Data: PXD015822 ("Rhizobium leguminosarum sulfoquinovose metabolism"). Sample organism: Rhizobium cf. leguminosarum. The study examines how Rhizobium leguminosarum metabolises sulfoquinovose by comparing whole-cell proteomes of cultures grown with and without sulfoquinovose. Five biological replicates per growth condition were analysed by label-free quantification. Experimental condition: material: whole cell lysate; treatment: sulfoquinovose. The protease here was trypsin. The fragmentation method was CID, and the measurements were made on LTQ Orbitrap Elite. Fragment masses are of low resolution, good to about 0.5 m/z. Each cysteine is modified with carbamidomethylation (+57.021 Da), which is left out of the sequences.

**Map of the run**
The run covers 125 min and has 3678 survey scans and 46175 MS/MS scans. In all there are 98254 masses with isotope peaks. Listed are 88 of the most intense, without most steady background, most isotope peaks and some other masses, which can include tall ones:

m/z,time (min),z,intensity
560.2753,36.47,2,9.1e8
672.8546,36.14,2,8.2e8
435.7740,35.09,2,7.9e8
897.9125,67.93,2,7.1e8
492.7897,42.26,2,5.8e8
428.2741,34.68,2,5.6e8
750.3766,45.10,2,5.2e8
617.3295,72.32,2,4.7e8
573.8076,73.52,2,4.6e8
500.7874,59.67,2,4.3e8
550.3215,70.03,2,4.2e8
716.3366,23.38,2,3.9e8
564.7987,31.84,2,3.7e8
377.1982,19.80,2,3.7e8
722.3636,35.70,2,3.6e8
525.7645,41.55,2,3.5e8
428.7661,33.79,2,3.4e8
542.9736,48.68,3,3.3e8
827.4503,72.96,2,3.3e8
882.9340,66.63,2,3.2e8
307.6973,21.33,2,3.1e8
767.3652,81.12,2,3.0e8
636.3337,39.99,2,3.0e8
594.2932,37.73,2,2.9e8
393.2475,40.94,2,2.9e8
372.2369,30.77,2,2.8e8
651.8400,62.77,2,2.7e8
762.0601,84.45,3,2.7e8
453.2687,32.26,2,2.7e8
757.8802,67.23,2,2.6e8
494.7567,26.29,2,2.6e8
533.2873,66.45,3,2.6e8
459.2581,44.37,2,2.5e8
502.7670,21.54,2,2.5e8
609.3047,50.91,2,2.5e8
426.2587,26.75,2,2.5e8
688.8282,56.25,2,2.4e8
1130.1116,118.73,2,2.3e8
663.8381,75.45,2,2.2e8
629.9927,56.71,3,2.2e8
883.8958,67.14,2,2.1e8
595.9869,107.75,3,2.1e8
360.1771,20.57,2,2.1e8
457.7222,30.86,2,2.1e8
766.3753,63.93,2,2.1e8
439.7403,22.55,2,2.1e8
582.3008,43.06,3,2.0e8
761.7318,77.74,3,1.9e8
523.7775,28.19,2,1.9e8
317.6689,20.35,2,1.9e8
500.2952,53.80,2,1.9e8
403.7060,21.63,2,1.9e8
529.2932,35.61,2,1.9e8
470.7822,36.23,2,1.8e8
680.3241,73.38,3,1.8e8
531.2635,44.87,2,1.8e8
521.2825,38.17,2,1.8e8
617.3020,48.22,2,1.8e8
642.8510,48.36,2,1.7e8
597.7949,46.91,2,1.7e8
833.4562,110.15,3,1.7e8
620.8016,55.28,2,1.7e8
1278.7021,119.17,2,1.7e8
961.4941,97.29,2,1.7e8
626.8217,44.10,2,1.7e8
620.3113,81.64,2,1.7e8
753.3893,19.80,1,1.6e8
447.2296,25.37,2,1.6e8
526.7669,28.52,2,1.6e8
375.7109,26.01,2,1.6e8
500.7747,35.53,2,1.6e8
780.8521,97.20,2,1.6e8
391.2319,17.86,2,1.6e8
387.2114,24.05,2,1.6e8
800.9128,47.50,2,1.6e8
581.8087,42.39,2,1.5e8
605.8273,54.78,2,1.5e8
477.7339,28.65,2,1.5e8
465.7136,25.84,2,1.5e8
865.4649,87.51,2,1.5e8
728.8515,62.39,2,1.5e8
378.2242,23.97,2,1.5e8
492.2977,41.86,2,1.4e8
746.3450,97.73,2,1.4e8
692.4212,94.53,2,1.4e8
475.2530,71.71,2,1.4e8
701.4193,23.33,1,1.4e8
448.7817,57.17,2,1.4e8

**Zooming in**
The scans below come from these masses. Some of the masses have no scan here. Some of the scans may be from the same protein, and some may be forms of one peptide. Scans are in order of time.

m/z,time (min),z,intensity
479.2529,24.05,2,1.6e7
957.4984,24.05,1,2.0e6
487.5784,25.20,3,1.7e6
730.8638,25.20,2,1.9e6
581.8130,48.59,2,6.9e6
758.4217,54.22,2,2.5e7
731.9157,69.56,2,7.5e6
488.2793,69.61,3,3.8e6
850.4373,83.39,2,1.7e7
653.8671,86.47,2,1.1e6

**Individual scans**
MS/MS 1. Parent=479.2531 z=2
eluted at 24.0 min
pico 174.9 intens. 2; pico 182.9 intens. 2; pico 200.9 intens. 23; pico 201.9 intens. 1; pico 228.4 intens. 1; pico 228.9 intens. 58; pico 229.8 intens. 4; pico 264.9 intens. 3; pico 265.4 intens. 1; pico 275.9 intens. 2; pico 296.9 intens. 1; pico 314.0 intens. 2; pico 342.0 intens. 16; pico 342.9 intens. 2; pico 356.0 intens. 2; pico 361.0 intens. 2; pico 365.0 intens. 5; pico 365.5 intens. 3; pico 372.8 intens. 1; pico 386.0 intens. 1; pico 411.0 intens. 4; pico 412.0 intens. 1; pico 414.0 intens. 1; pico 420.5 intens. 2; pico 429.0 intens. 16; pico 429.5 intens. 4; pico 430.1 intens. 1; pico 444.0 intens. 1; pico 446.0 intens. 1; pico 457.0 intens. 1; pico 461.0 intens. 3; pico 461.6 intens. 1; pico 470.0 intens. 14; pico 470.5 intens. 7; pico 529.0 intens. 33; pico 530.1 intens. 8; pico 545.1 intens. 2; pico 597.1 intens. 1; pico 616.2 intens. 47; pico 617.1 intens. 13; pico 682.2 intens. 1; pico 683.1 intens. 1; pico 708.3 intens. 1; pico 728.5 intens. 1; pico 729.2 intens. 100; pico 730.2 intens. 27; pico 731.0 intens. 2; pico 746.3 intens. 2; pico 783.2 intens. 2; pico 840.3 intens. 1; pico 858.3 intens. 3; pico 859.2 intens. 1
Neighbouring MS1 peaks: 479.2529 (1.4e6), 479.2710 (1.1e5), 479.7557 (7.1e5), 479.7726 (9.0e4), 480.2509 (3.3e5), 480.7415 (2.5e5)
Peak identities: a2 at 200.9 | b2 at 228.9 | y5(2+) at 264.9 | b3 at 342.0 | y7(2+) at 365.0 | b4-H2O at 411.0 | b4-H2O+i at 412.0 | b4 at 429.0 | y8(2+) at 429.5 | parent-H2O(2+) at 470.0 | y5 at 529.0 | y5+i at 530.1 | y6 at 616.2 | y6+i at 617.1 | y7 at 729.2 | y7+i at 730.2 | y8 at 858.3 | y8+i at 859.2
Sequence: VEISPAGER, 98%
Source protein: Polysaccharide export protein (HLI17_26505, A0A7Y2W7Y9, Rhizobium laguerreae)

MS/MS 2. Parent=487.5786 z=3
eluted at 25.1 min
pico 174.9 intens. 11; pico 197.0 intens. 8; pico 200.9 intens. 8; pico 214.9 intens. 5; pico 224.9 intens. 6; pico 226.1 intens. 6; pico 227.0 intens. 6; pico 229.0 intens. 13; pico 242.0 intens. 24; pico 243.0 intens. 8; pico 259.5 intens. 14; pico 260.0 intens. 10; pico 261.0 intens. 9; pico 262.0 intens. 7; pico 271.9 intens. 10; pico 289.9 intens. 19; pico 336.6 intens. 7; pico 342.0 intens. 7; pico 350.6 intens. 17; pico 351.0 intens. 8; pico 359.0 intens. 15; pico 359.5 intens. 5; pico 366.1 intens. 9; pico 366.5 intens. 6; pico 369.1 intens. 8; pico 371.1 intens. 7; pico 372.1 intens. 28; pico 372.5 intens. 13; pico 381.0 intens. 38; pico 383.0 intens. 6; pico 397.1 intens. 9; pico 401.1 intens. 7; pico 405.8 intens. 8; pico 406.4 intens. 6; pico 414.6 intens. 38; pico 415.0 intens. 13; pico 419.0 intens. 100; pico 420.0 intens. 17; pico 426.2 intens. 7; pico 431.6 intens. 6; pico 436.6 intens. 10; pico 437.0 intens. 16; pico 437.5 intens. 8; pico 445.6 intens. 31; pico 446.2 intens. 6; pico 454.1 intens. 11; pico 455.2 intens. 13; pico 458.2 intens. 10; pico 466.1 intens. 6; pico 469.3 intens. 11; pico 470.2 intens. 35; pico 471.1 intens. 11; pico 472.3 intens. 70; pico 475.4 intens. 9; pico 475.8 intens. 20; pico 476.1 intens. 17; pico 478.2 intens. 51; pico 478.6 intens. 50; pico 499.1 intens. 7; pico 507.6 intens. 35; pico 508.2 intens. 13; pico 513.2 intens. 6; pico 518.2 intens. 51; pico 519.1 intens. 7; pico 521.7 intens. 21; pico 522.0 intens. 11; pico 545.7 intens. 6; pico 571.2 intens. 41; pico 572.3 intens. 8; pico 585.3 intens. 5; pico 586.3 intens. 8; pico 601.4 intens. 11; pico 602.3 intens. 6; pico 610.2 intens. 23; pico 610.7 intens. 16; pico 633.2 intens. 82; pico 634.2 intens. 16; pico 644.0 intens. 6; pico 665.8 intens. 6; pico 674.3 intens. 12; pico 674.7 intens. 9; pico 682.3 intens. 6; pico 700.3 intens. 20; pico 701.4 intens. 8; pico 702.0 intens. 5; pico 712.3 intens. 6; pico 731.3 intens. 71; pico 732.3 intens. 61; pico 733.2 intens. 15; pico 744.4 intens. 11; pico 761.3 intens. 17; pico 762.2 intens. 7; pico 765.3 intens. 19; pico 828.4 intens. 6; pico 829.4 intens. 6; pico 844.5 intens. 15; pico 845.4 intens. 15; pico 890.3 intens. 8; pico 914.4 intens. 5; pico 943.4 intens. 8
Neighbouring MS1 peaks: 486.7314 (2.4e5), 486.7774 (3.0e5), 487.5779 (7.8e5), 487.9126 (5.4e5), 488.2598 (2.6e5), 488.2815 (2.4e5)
Peak identities: y1 at 174.9 | b2 at 242.0 | y2 at 289.9 | b6(2+) at 350.6 | b3 at 371.1 | y6(2+) at 381.0 | y3-H2O at 401.1 | b7-H2O(2+) at 405.8 | b7(2+) at 414.6 | y3 at 419.0 | y3+i at 420.0 | y7(2+) at 445.6 | b4-H2O at 454.1 | b8(2+) or b4 at 472.3 | y4 at 518.2 | y4+i at 519.1 | b9(2+) at 521.7 | y9(2+) at 545.7 | b5 at 571.2 | b5+i at 572.3 | b10(2+) at 586.3 | y10(2+) at 610.2 | y5 at 633.2 | y5+i at 634.2 | y11(2+) at 674.3 | b6-H2O at 682.3 | b6 at 700.3 | b6+i at 701.4 | y6 at 761.3 | y6+i at 762.2 | b7 at 828.4 | y7 at 890.3 | b8 at 943.4
Sequence: LKETVEQDVEDR, 99%
Source protein: Polysaccharide export protein (HLI17_26505, A0A7Y2W7Y9, Rhizobium laguerreae)

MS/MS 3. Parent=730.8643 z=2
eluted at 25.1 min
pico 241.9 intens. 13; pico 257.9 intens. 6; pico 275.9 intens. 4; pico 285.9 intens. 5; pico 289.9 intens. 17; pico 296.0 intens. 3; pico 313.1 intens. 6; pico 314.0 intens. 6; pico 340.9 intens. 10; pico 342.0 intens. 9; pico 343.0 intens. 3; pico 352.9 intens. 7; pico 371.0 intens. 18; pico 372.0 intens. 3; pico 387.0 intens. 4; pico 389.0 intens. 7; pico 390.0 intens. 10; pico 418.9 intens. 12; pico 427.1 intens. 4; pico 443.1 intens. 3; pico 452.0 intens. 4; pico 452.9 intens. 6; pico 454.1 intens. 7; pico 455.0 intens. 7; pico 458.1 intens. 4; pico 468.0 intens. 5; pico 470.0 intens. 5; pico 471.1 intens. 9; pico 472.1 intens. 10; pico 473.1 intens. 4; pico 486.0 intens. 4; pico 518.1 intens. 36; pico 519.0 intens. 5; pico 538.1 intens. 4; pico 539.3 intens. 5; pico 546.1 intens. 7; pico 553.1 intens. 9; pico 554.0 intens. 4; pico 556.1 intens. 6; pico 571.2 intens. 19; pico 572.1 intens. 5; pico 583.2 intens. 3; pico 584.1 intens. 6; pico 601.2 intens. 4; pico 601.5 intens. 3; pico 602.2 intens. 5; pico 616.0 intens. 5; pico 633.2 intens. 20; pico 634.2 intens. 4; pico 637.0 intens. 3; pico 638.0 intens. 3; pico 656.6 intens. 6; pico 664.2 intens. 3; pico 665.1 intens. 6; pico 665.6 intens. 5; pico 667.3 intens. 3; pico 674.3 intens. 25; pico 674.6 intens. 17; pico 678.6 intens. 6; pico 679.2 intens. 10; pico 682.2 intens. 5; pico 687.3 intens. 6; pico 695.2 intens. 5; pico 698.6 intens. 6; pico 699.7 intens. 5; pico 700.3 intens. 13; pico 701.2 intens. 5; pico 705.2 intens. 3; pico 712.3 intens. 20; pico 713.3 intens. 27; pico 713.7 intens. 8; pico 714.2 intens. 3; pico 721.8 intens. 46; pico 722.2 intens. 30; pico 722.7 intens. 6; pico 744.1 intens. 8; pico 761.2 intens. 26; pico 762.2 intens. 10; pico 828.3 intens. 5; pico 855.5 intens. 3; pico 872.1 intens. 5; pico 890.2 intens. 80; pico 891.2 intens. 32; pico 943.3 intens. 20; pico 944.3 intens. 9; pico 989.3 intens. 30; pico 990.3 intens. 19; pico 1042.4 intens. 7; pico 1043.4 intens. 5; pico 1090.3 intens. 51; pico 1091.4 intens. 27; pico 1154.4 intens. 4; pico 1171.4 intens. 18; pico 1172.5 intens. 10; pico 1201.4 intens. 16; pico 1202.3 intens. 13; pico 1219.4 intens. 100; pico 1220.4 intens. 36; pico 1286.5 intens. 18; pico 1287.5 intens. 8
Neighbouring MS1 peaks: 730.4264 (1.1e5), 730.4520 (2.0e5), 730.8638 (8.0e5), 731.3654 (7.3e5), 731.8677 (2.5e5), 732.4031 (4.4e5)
Same neutral mass as scan 2, in a different charge state and at about the same time. Shared peaks include scan 2's b8, y2, y3, y4, y5, y6, y7 and y11(2+).
Peak identities: b2 at 241.9 | y2 at 289.9 | b3 at 371.0 | b3+i at 372.0 | y3 at 418.9 | b4-H2O at 454.1 | b4 at 472.1 | b4+i at 473.1 | y4 at 518.1 | y4+i at 519.0 | b5-H2O at 553.1 | b5-H2O+i at 554.0 | b5 at 571.2 | b5+i at 572.1 | y5 at 633.2 | y5+i at 634.2 | y11(2+) at 674.3 | b6-H2O at 682.2 | b6 at 700.3 | b6+i at 701.2 | parent-H2O(2+) at 721.8 | y6-NH3 at 744.1 | y6 at 761.2 | y6+i at 762.2 | b7 at 828.3 | y7-H2O at 872.1 | y7 at 890.2 | y7+i at 891.2 | b8 at 943.3 | b8+i at 944.3 | y8 at 989.3 | y8+i at 990.3 | b9 at 1042.4 | b9+i at 1043.4 | y9 at 1090.3 | y9+i at 1091.4 | b10-NH3 at 1154.4 | b10 at 1171.4 | b10+i at 1172.5 | y10-H2O at 1201.4 | y10 at 1219.4 | y10+i at 1220.4 | b11 at 1286.5 | b11+i at 1287.5
Sequence: LKETVEQDVEDR, 99%
Source protein: Polysaccharide export protein (HLI17_26505, A0A7Y2W7Y9, Rhizobium laguerreae)

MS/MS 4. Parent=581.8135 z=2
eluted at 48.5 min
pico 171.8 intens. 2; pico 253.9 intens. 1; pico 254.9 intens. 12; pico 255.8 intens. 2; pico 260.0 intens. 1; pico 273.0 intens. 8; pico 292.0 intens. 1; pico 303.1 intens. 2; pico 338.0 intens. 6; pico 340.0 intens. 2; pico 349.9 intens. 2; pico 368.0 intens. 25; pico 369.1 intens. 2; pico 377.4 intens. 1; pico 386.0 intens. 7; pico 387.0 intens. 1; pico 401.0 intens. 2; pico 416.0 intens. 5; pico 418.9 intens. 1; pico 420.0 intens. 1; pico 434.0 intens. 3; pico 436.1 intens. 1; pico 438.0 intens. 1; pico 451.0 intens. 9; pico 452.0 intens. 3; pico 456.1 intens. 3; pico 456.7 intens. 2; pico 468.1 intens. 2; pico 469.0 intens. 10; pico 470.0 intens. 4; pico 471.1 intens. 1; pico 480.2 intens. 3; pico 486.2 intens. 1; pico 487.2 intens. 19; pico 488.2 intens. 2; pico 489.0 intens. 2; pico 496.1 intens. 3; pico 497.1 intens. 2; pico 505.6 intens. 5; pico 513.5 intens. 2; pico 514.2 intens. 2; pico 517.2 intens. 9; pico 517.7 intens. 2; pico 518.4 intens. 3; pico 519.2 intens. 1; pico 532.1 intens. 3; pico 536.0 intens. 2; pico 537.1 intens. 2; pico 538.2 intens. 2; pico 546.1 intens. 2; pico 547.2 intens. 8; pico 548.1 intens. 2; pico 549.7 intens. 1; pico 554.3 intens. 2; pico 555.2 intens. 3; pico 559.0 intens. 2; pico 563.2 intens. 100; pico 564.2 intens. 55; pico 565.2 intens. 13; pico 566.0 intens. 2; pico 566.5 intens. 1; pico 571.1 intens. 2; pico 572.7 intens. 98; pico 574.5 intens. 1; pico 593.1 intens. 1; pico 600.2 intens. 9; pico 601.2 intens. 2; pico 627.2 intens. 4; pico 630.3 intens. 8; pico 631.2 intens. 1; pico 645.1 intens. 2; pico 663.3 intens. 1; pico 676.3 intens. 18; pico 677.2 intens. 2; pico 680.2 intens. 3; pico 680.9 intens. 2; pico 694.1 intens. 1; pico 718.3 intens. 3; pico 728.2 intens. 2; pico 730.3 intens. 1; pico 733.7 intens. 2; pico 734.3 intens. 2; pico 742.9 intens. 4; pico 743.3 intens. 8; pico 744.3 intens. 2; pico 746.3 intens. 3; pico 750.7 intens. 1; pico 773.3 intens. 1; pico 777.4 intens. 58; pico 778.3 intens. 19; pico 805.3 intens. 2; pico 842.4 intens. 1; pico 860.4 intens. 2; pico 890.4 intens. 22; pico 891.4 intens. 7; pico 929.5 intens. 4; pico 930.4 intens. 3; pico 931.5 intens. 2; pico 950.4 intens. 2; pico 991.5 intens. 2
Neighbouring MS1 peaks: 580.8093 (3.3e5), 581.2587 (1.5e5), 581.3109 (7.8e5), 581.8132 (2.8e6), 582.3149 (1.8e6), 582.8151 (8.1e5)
Peak identities: b3-H2O at 254.9 | b3 at 273.0 | b4-H2O at 368.0 | b5-H2O at 469.0 | b5-H2O+i at 470.0 | b5 at 487.2 | b5+i at 488.2 | y5 at 563.2 | parent-H2O(2+) at 572.7 | b6 at 600.2 | b6+i at 601.2 | y6 at 676.3 | y6+i at 677.2 | b7-NH3 at 680.2 | y7 at 777.4 | y7+i at 778.3 | y8 at 890.4 | y8+i at 891.4 | y9 at 991.5
Sequence: NGTITIPYAGR, 99%
Source protein: Polysaccharide export protein (HLI17_26505, A0A7Y2W7Y9, Rhizobium laguerreae)

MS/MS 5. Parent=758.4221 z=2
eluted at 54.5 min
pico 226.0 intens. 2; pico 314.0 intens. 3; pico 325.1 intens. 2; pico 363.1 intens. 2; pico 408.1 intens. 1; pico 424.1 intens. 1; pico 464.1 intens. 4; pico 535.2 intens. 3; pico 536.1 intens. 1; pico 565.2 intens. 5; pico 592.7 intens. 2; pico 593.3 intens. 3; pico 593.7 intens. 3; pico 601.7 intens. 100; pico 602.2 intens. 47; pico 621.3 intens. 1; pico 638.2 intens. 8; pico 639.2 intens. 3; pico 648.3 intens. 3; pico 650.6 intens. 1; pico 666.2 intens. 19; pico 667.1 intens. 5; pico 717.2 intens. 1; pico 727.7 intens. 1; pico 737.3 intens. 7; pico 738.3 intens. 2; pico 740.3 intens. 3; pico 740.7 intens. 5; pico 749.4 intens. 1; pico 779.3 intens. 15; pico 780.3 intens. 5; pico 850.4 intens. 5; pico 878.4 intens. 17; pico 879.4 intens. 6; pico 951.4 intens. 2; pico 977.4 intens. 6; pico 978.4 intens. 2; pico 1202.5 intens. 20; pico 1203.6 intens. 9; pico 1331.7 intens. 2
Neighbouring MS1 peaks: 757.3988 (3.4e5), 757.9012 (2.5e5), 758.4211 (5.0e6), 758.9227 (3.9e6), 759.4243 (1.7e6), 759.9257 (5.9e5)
Peak identities: b3 at 314.0 | y3 at 363.1 | y4 at 464.1 | y5 at 565.2 | y11(2+) at 601.7 | b6 at 638.2 | b6+i at 639.2 | y6-H2O at 648.3 | y6 at 666.2 | y6+i at 667.1 | b7 at 737.3 | b7+i at 738.3 | y7 at 779.3 | y7+i at 780.3 | b8 at 850.4 | y8 at 878.4 | y8+i at 879.4 | b9 at 951.4 | y9 at 977.4 | y9+i at 978.4 | y11 at 1202.5 | y11+i at 1203.6 | y12 at 1331.7
Sequence: AIEPQVVITTTTSR, 99%
Source protein: Polysaccharide export protein (HLI17_26505, A0A7Y2W7Y9, Rhizobium laguerreae)

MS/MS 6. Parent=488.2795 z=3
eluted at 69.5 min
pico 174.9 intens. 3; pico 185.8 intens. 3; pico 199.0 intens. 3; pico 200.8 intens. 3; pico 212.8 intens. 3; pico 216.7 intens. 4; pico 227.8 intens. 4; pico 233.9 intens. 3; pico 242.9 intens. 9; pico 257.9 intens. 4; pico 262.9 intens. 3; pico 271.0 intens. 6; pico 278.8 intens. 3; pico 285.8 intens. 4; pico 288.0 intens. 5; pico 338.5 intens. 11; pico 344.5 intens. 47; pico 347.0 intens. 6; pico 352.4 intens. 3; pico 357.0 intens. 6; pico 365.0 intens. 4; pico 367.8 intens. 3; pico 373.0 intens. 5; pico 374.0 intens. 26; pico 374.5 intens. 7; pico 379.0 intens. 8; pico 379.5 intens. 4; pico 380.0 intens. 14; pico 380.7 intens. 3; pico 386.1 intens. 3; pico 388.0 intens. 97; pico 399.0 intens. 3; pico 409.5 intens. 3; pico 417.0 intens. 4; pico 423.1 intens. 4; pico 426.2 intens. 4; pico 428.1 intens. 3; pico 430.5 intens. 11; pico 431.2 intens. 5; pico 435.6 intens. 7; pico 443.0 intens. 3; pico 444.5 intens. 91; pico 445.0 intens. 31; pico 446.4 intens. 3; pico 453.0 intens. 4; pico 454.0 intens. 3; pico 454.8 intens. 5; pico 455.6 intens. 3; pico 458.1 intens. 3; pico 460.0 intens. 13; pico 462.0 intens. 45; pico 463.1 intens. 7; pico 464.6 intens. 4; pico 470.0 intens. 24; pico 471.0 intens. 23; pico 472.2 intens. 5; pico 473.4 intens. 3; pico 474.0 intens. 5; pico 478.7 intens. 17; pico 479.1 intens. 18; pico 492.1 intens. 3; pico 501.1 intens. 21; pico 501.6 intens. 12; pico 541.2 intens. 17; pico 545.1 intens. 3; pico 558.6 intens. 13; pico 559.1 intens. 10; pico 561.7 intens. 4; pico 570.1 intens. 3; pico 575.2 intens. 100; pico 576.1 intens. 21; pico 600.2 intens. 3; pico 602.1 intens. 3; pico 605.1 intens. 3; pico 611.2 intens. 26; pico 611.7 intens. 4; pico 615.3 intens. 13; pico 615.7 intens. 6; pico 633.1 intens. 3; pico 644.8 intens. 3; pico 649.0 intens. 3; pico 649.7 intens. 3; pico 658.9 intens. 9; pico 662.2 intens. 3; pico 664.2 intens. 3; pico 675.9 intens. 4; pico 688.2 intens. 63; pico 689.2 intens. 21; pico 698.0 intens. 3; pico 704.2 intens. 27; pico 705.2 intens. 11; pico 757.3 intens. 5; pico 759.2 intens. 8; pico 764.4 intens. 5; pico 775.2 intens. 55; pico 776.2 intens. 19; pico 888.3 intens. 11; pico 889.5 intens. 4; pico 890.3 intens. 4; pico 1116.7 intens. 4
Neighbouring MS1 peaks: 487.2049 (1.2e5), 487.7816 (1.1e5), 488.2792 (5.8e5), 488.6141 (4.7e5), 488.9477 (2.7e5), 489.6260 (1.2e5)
Peak identities: y2 at 233.9 | y6(2+) at 344.5 | y3 at 347.0 | y7(2+) at 380.0 | b7(2+) at 388.0 | b4 at 426.2 | b8(2+) at 444.5 | y4 at 462.0 | y4+i at 463.1 | b9(2+) at 501.1 | b5 at 541.2 | b10(2+) at 558.6 | y5 at 575.2 | y5+i at 576.1 | b11(2+) at 615.3 | b12(2+) at 658.9 | y6 at 688.2 | y6+i at 689.2 | b6 at 704.2 | b6+i at 705.2 | b7-H2O at 757.3 | y7 at 759.2 | b7 at 775.2 | b7+i at 776.2 | b8 at 888.3 | b8+i at 889.5
Sequence: RVGIDYALIDLSK, 99%
Source protein: Polysaccharide export protein (HLI17_26505, A0A7Y2W7Y9, Rhizobium laguerreae)

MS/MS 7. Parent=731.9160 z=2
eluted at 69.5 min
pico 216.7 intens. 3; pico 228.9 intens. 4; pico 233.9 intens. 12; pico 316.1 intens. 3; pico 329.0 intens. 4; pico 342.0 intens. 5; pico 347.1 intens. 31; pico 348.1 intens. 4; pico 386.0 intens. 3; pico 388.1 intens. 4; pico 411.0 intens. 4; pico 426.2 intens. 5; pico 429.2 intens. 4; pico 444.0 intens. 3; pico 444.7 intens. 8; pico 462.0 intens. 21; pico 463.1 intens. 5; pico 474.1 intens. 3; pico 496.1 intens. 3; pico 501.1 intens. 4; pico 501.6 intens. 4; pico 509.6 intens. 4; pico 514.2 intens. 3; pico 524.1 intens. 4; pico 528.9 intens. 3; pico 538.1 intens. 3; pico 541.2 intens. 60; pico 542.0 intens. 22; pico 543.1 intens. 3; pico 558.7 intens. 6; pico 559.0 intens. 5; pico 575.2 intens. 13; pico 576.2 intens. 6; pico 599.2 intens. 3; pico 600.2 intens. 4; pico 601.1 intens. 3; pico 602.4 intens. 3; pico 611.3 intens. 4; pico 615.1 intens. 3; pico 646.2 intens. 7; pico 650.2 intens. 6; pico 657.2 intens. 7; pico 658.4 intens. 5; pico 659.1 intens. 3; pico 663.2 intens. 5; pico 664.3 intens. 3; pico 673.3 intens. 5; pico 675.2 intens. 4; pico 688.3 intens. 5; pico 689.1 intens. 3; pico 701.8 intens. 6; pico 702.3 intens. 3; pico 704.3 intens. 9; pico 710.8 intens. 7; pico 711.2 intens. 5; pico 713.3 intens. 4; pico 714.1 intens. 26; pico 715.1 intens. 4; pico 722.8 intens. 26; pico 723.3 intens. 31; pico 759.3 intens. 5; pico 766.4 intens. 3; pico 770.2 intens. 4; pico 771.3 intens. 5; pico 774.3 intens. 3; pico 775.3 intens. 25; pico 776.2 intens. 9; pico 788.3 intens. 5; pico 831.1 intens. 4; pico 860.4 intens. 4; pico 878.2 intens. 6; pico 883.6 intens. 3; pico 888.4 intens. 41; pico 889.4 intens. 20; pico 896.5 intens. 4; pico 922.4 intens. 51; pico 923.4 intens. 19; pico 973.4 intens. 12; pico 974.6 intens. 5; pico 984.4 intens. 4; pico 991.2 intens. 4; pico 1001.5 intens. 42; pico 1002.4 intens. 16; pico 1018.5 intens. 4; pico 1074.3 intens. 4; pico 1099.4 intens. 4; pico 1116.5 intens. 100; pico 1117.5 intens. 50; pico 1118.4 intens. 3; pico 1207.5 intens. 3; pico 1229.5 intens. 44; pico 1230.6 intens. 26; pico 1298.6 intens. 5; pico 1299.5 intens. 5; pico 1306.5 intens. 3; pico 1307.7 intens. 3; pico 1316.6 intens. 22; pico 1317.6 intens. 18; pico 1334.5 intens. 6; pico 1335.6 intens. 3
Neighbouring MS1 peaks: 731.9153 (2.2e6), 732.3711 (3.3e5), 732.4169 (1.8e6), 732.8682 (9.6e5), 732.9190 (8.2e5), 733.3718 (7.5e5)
Same neutral mass as scan 6, in a different charge state and at about the same time. Recurring here: scan 6's b7, b8, y2, y3, y4, y5, y6 and y7.
Peak identities: y2 at 233.9 | y3 at 347.1 | b4 at 426.2 | y4 at 462.0 | y4+i at 463.1 | b5-NH3 at 524.1 | b5 at 541.2 | b5+i at 542.0 | y5 at 575.2 | y5+i at 576.2 | y6 at 688.3 | b6 at 704.3 | parent-H2O(2+) at 722.8 | y7 at 759.3 | b7 at 775.3 | b7+i at 776.2 | a8 at 860.4 | b8 at 888.4 | b8+i at 889.4 | y8 at 922.4 | y8+i at 923.4 | a9 at 973.4 | b9-NH3 at 984.4 | b9 at 1001.5 | b9+i at 1002.4 | b10-NH3 at 1099.4 | b10 at 1116.5 | b10+i at 1117.5 | y11 at 1207.5 | b11 at 1229.5 | b11+i at 1230.6 | b12-H2O at 1298.6 | b12-NH3 at 1299.5 | y12 at 1306.5 | b12 at 1316.6 | b12+i at 1317.6
Sequence: RVGIDYALIDLSK, 99%
Source protein: Polysaccharide export protein (HLI17_26505, A0A7Y2W7Y9, Rhizobium laguerreae)

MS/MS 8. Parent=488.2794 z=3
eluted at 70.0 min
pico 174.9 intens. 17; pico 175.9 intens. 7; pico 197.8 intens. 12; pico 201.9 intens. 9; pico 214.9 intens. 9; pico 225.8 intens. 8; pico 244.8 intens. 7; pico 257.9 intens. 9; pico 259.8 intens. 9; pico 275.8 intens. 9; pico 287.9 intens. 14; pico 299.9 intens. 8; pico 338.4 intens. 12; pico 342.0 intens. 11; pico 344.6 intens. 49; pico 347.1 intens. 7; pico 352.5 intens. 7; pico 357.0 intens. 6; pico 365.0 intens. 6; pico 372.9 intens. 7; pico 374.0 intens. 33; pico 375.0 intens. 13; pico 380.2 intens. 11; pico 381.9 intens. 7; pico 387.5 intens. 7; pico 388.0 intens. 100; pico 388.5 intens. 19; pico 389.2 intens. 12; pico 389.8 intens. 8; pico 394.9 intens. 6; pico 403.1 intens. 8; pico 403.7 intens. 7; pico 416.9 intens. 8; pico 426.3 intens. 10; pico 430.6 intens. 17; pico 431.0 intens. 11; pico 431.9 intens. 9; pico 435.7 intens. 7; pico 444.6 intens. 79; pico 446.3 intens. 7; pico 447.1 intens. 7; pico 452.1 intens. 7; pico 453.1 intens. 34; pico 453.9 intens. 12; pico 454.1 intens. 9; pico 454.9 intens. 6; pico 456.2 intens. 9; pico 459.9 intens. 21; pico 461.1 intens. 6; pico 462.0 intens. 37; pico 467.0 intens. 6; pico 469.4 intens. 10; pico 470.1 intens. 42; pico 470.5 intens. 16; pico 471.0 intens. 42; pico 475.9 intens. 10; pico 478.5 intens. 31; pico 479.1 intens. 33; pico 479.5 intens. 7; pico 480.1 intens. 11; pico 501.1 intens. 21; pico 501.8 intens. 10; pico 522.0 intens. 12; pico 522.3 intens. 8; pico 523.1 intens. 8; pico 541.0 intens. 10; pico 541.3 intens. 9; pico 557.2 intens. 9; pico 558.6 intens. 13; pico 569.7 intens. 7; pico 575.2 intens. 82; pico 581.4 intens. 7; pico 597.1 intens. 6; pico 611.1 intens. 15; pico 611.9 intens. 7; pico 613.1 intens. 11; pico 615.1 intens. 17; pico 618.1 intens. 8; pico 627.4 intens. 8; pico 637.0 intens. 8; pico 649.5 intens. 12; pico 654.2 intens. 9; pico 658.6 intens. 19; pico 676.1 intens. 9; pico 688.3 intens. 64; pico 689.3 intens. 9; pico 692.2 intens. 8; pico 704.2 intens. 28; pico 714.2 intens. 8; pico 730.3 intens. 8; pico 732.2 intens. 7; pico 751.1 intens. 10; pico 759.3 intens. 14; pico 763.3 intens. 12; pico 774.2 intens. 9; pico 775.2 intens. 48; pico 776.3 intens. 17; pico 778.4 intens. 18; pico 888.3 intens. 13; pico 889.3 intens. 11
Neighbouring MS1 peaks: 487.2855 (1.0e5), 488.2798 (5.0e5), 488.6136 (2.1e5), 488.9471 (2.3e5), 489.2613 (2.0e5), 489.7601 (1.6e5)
The same precursor as scan 6. Recurring here: scan 6's b12(2+), y3, y4, y5, y6, y6(2+), y7 and y7(2+).
Peak identities: y6(2+) at 344.6 | y3 at 347.1 | b6(2+) at 352.5 | y7(2+) at 380.2 | b7(2+) at 388.0 | b8(2+) at 444.6 | y4 at 462.0 | b9(2+) at 501.1 | y5-H2O at 557.2 | b10(2+) at 558.6 | y5 at 575.2 | y12(2+) at 654.2 | b12(2+) at 658.6 | y6 at 688.3 | y6+i at 689.3 | b6 at 704.2 | y7 at 759.3 | b7 at 775.2 | b7+i at 776.3 | b8 at 888.3
Sequence: RVGIDYALIDLSK, 99%
Source protein: Polysaccharide export protein (HLI17_26505, A0A7Y2W7Y9, Rhizobium laguerreae)

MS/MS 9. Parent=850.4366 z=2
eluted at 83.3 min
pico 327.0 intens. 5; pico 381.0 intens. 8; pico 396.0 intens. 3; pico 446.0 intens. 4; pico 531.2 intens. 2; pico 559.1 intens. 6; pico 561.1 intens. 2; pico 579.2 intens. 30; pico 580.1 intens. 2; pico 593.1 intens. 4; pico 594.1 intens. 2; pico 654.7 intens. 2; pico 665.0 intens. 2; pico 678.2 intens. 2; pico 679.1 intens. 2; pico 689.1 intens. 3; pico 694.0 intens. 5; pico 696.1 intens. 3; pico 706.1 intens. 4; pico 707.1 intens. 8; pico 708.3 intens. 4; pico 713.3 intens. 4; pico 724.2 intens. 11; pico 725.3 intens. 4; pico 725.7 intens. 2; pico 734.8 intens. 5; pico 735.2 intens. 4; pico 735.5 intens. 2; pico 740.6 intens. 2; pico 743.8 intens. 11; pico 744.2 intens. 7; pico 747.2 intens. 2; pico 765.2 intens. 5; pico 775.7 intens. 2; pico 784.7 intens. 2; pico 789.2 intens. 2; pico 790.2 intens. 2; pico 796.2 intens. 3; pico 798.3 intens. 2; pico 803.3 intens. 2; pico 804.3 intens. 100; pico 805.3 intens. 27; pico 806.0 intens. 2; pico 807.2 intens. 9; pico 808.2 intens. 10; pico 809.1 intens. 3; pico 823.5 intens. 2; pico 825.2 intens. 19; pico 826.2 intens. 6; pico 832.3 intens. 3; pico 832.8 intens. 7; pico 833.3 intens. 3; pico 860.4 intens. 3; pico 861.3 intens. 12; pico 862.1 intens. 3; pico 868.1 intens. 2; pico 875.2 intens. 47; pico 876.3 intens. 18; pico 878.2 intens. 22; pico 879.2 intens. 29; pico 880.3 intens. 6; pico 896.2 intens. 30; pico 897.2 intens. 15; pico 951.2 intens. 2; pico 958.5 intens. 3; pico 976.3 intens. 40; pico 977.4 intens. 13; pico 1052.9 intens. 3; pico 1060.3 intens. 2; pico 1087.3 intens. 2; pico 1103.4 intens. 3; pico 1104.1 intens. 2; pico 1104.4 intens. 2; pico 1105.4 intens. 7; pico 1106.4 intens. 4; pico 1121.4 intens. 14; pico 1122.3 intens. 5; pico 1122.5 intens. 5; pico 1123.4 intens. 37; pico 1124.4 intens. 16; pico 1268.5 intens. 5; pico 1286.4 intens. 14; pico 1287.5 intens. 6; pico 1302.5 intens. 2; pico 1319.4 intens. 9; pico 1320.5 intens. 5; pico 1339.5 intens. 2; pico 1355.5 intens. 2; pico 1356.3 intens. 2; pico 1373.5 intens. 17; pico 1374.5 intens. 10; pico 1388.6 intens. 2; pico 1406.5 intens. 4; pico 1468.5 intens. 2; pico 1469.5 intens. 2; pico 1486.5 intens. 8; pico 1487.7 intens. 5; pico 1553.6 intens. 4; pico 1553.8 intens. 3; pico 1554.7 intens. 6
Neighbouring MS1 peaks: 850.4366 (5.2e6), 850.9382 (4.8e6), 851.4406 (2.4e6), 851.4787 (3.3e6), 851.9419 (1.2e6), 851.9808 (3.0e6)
Peak identities: b3 at 327.0 | y3 at 381.0 | b4-H2O at 396.0 | b5-H2O at 559.1 | y5-H2O at 561.1 | y5 at 579.2 | y5+i at 580.1 | y6-H2O at 689.1 | a6 at 696.1 | b6-H2O at 706.1 | y6 or b6-NH3 at 707.1 | b6 at 724.2 | b6+i at 725.3 | y13(2+) at 743.8 | y7 at 804.3 | y7+i at 805.3 | b7-H2O at 807.2 | b7-NH3 at 808.2 | b7-NH3+i at 809.1 | b7 at 825.2 | b7+i at 826.2 | y8 at 875.2 | y8+i at 876.3 | b8-H2O at 878.2 | b8-NH3 at 879.2 | b8-NH3+i at 880.3 | b8 at 896.2 | b8+i at 897.2 | y9 at 976.3 | y9+i at 977.4 | b10-H2O at 1103.4 | y10-H2O at 1105.4 | b10 at 1121.4 | b10+i at 1122.3 | y10 at 1123.4 | y10+i at 1124.4 | y11-H2O at 1268.5 | y11 at 1286.4 | y11+i at 1287.5 | b12-NH3 at 1302.5 | b12 at 1319.4 | b12+i at 1320.5 | y12-H2O at 1355.5 | y12 at 1373.5 | y12+i at 1374.5 | b13 at 1406.5 | y13 at 1486.5 | y13+i at 1487.7 | b14 at 1553.6
Sequence: NVLSYFTAPQPTSFK, 99%
Source protein: Polysaccharide export protein (HLI17_26505, A0A7Y2W7Y9, Rhizobium laguerreae)

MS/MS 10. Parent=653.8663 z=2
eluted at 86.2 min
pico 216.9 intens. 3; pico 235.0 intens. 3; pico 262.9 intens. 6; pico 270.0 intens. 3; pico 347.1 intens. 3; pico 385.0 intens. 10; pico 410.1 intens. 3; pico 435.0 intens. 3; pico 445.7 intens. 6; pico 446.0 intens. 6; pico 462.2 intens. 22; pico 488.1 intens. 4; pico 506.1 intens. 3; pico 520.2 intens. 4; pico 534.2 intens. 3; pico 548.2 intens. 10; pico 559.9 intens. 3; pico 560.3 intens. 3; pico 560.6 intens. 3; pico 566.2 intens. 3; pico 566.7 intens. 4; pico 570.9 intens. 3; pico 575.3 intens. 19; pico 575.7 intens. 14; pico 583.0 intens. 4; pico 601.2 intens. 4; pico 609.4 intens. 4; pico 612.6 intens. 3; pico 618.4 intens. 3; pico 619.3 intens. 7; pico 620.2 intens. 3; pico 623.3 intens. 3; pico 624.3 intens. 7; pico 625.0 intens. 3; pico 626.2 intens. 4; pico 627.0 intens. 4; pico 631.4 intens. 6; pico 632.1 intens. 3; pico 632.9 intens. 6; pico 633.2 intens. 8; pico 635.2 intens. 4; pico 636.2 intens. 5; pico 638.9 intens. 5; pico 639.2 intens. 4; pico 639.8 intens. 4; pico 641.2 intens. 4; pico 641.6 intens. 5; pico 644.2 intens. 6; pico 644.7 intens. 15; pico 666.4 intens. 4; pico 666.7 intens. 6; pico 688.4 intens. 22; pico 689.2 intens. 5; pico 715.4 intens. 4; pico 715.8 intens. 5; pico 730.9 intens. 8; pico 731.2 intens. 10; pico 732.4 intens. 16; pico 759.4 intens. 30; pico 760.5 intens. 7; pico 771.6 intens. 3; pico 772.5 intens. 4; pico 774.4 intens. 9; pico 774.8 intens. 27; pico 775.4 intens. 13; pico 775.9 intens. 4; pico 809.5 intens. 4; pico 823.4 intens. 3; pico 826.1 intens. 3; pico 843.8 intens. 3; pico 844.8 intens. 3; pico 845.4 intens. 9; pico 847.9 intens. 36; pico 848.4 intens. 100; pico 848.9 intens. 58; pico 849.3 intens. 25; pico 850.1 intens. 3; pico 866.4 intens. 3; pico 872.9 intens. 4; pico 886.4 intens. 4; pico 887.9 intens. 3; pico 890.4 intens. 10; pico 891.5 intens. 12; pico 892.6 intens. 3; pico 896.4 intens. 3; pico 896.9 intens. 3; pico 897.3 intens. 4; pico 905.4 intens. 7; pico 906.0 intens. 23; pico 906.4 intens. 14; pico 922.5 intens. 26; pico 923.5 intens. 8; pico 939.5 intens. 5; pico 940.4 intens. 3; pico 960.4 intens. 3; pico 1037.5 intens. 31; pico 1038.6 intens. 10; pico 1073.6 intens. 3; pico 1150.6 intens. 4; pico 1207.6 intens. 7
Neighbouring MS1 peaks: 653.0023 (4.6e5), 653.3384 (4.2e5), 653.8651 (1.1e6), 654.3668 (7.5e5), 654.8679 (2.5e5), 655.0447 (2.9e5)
Relative to scan 8, this peptide measures about 156.10 Da lighter. The peaks in common include that scan's y3, y4, y5, y6 and y7. Shifted by that mass, divided by the ion's charge: scan 8's b6 to 548.2 (b5 here), b7 to 619.3 (b6 here), b8 to 732.4 (b7 here), y12(2+) to 575.7 (y10(2+) here).
Peak identities: y3 at 347.1 | b4 at 385.0 | y4 at 462.2 | a5 at 520.2 | b5 at 548.2 | y5 at 575.3 | y10(2+) at 575.7 | b6-H2O at 601.2 | b6 at 619.3 | b6+i at 620.2 | parent-H2O(2+) at 644.7 | y6 at 688.4 | y6+i at 689.2 | b7 at 732.4 | y7 at 759.4 | y7+i at 760.5 | b8 at 845.4 | y8-NH3 at 905.4 | y8 at 922.5 | y8+i at 923.5 | b9 at 960.4 | y9 at 1037.5 | y9+i at 1038.6 | b10 at 1073.6 | y10 at 1150.6 | y11 at 1207.6
Sequence: VGIDYALIDLSK, 99%
Source protein: Polysaccharide export protein (HLI17_26505, A0A7Y2W7Y9, Rhizobium laguerreae)

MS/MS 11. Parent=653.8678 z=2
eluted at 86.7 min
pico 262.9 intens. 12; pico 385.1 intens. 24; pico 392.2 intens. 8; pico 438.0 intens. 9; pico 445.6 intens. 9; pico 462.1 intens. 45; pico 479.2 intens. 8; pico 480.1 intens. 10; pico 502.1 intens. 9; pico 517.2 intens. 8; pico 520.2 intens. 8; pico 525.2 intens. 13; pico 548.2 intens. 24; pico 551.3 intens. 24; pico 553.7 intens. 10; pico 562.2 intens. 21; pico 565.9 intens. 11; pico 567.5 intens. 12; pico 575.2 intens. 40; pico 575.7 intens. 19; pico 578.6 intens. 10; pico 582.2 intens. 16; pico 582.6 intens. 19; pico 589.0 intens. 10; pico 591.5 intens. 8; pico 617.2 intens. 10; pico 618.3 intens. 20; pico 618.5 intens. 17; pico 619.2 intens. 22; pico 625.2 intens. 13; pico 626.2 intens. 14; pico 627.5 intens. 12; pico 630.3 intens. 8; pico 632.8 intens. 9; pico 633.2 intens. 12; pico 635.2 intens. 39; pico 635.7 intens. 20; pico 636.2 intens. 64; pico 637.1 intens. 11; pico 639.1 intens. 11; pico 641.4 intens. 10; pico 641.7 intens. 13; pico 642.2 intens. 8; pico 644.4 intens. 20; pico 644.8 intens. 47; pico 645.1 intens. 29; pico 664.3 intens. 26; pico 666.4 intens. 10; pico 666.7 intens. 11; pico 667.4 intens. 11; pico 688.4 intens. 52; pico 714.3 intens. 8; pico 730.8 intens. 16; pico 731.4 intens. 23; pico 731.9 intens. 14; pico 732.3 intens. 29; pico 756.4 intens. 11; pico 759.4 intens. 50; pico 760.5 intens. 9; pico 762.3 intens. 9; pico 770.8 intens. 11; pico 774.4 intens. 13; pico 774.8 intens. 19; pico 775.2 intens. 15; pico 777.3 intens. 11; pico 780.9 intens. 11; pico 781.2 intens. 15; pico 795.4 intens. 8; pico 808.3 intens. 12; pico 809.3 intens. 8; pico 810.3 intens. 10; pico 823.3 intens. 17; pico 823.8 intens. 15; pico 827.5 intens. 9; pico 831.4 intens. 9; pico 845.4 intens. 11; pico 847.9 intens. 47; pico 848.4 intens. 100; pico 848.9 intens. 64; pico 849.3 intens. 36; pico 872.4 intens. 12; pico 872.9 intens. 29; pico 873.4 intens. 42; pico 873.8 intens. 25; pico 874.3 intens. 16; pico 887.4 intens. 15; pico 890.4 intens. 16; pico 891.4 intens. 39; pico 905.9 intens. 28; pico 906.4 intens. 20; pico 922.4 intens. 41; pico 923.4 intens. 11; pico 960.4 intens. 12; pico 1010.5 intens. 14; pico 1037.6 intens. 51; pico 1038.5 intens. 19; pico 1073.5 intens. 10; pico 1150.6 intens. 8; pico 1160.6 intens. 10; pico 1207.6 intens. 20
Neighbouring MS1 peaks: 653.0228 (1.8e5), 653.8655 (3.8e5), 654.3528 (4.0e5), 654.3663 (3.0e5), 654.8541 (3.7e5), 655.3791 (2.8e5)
The same precursor as scan 10. The peaks in common include that scan's y4, y5, y6, y7, y8, y9, y10 and y11.
Peak identities: b4 at 385.1 | y4 at 462.1 | a5 at 520.2 | b5 at 548.2 | y5 at 575.2 | b6 at 619.2 | parent-H2O(2+) at 644.8 | y6 at 688.4 | b7 at 732.3 | y7 at 759.4 | y7+i at 760.5 | b8 at 845.4 | y8 at 922.4 | y8+i at 923.4 | b9 at 960.4 | y9 at 1037.6 | y9+i at 1038.5 | b10 at 1073.5 | y10 at 1150.6 | y11 at 1207.6
Sequence: VGIDYALIDLSK, 99%
Source protein: Polysaccharide export protein (HLI17_26505, A0A7Y2W7Y9, Rhizobium laguerreae)

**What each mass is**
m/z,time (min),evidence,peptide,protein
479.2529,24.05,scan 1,VEISPAGER,Polysaccharide export protein (A0A7Y2W7Y9)
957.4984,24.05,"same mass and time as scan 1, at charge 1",VEISPAGER,Polysaccharide export protein (A0A7Y2W7Y9)
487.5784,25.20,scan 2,LKETVEQDVEDR,Polysaccharide export protein (A0A7Y2W7Y9)
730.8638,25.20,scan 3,LKETVEQDVEDR,Polysaccharide export protein (A0A7Y2W7Y9)
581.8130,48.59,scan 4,NGTITIPYAGR,Polysaccharide export protein (A0A7Y2W7Y9)
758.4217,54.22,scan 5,AIEPQVVITTTTSR,Polysaccharide export protein (A0A7Y2W7Y9)
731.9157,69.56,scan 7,RVGIDYALIDLSK,Polysaccharide export protein (A0A7Y2W7Y9)
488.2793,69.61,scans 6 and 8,RVGIDYALIDLSK,Polysaccharide export protein (A0A7Y2W7Y9)
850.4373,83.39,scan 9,NVLSYFTAPQPTSFK,Polysaccharide export protein (A0A7Y2W7Y9)
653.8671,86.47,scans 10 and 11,VGIDYALIDLSK,Polysaccharide export protein (A0A7Y2W7Y9)

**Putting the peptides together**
- Scans 1, 2, 3, 4, 5, 6, 7, 8, 9, 10 and 11: 7 peptides of Polysaccharide export protein (HLI17_26505, A0A7Y2W7Y9, Rhizobium laguerreae). These scans cover residues 51-78, 134-144, 151-162, 167-180 and 196-204 of its 403 residues.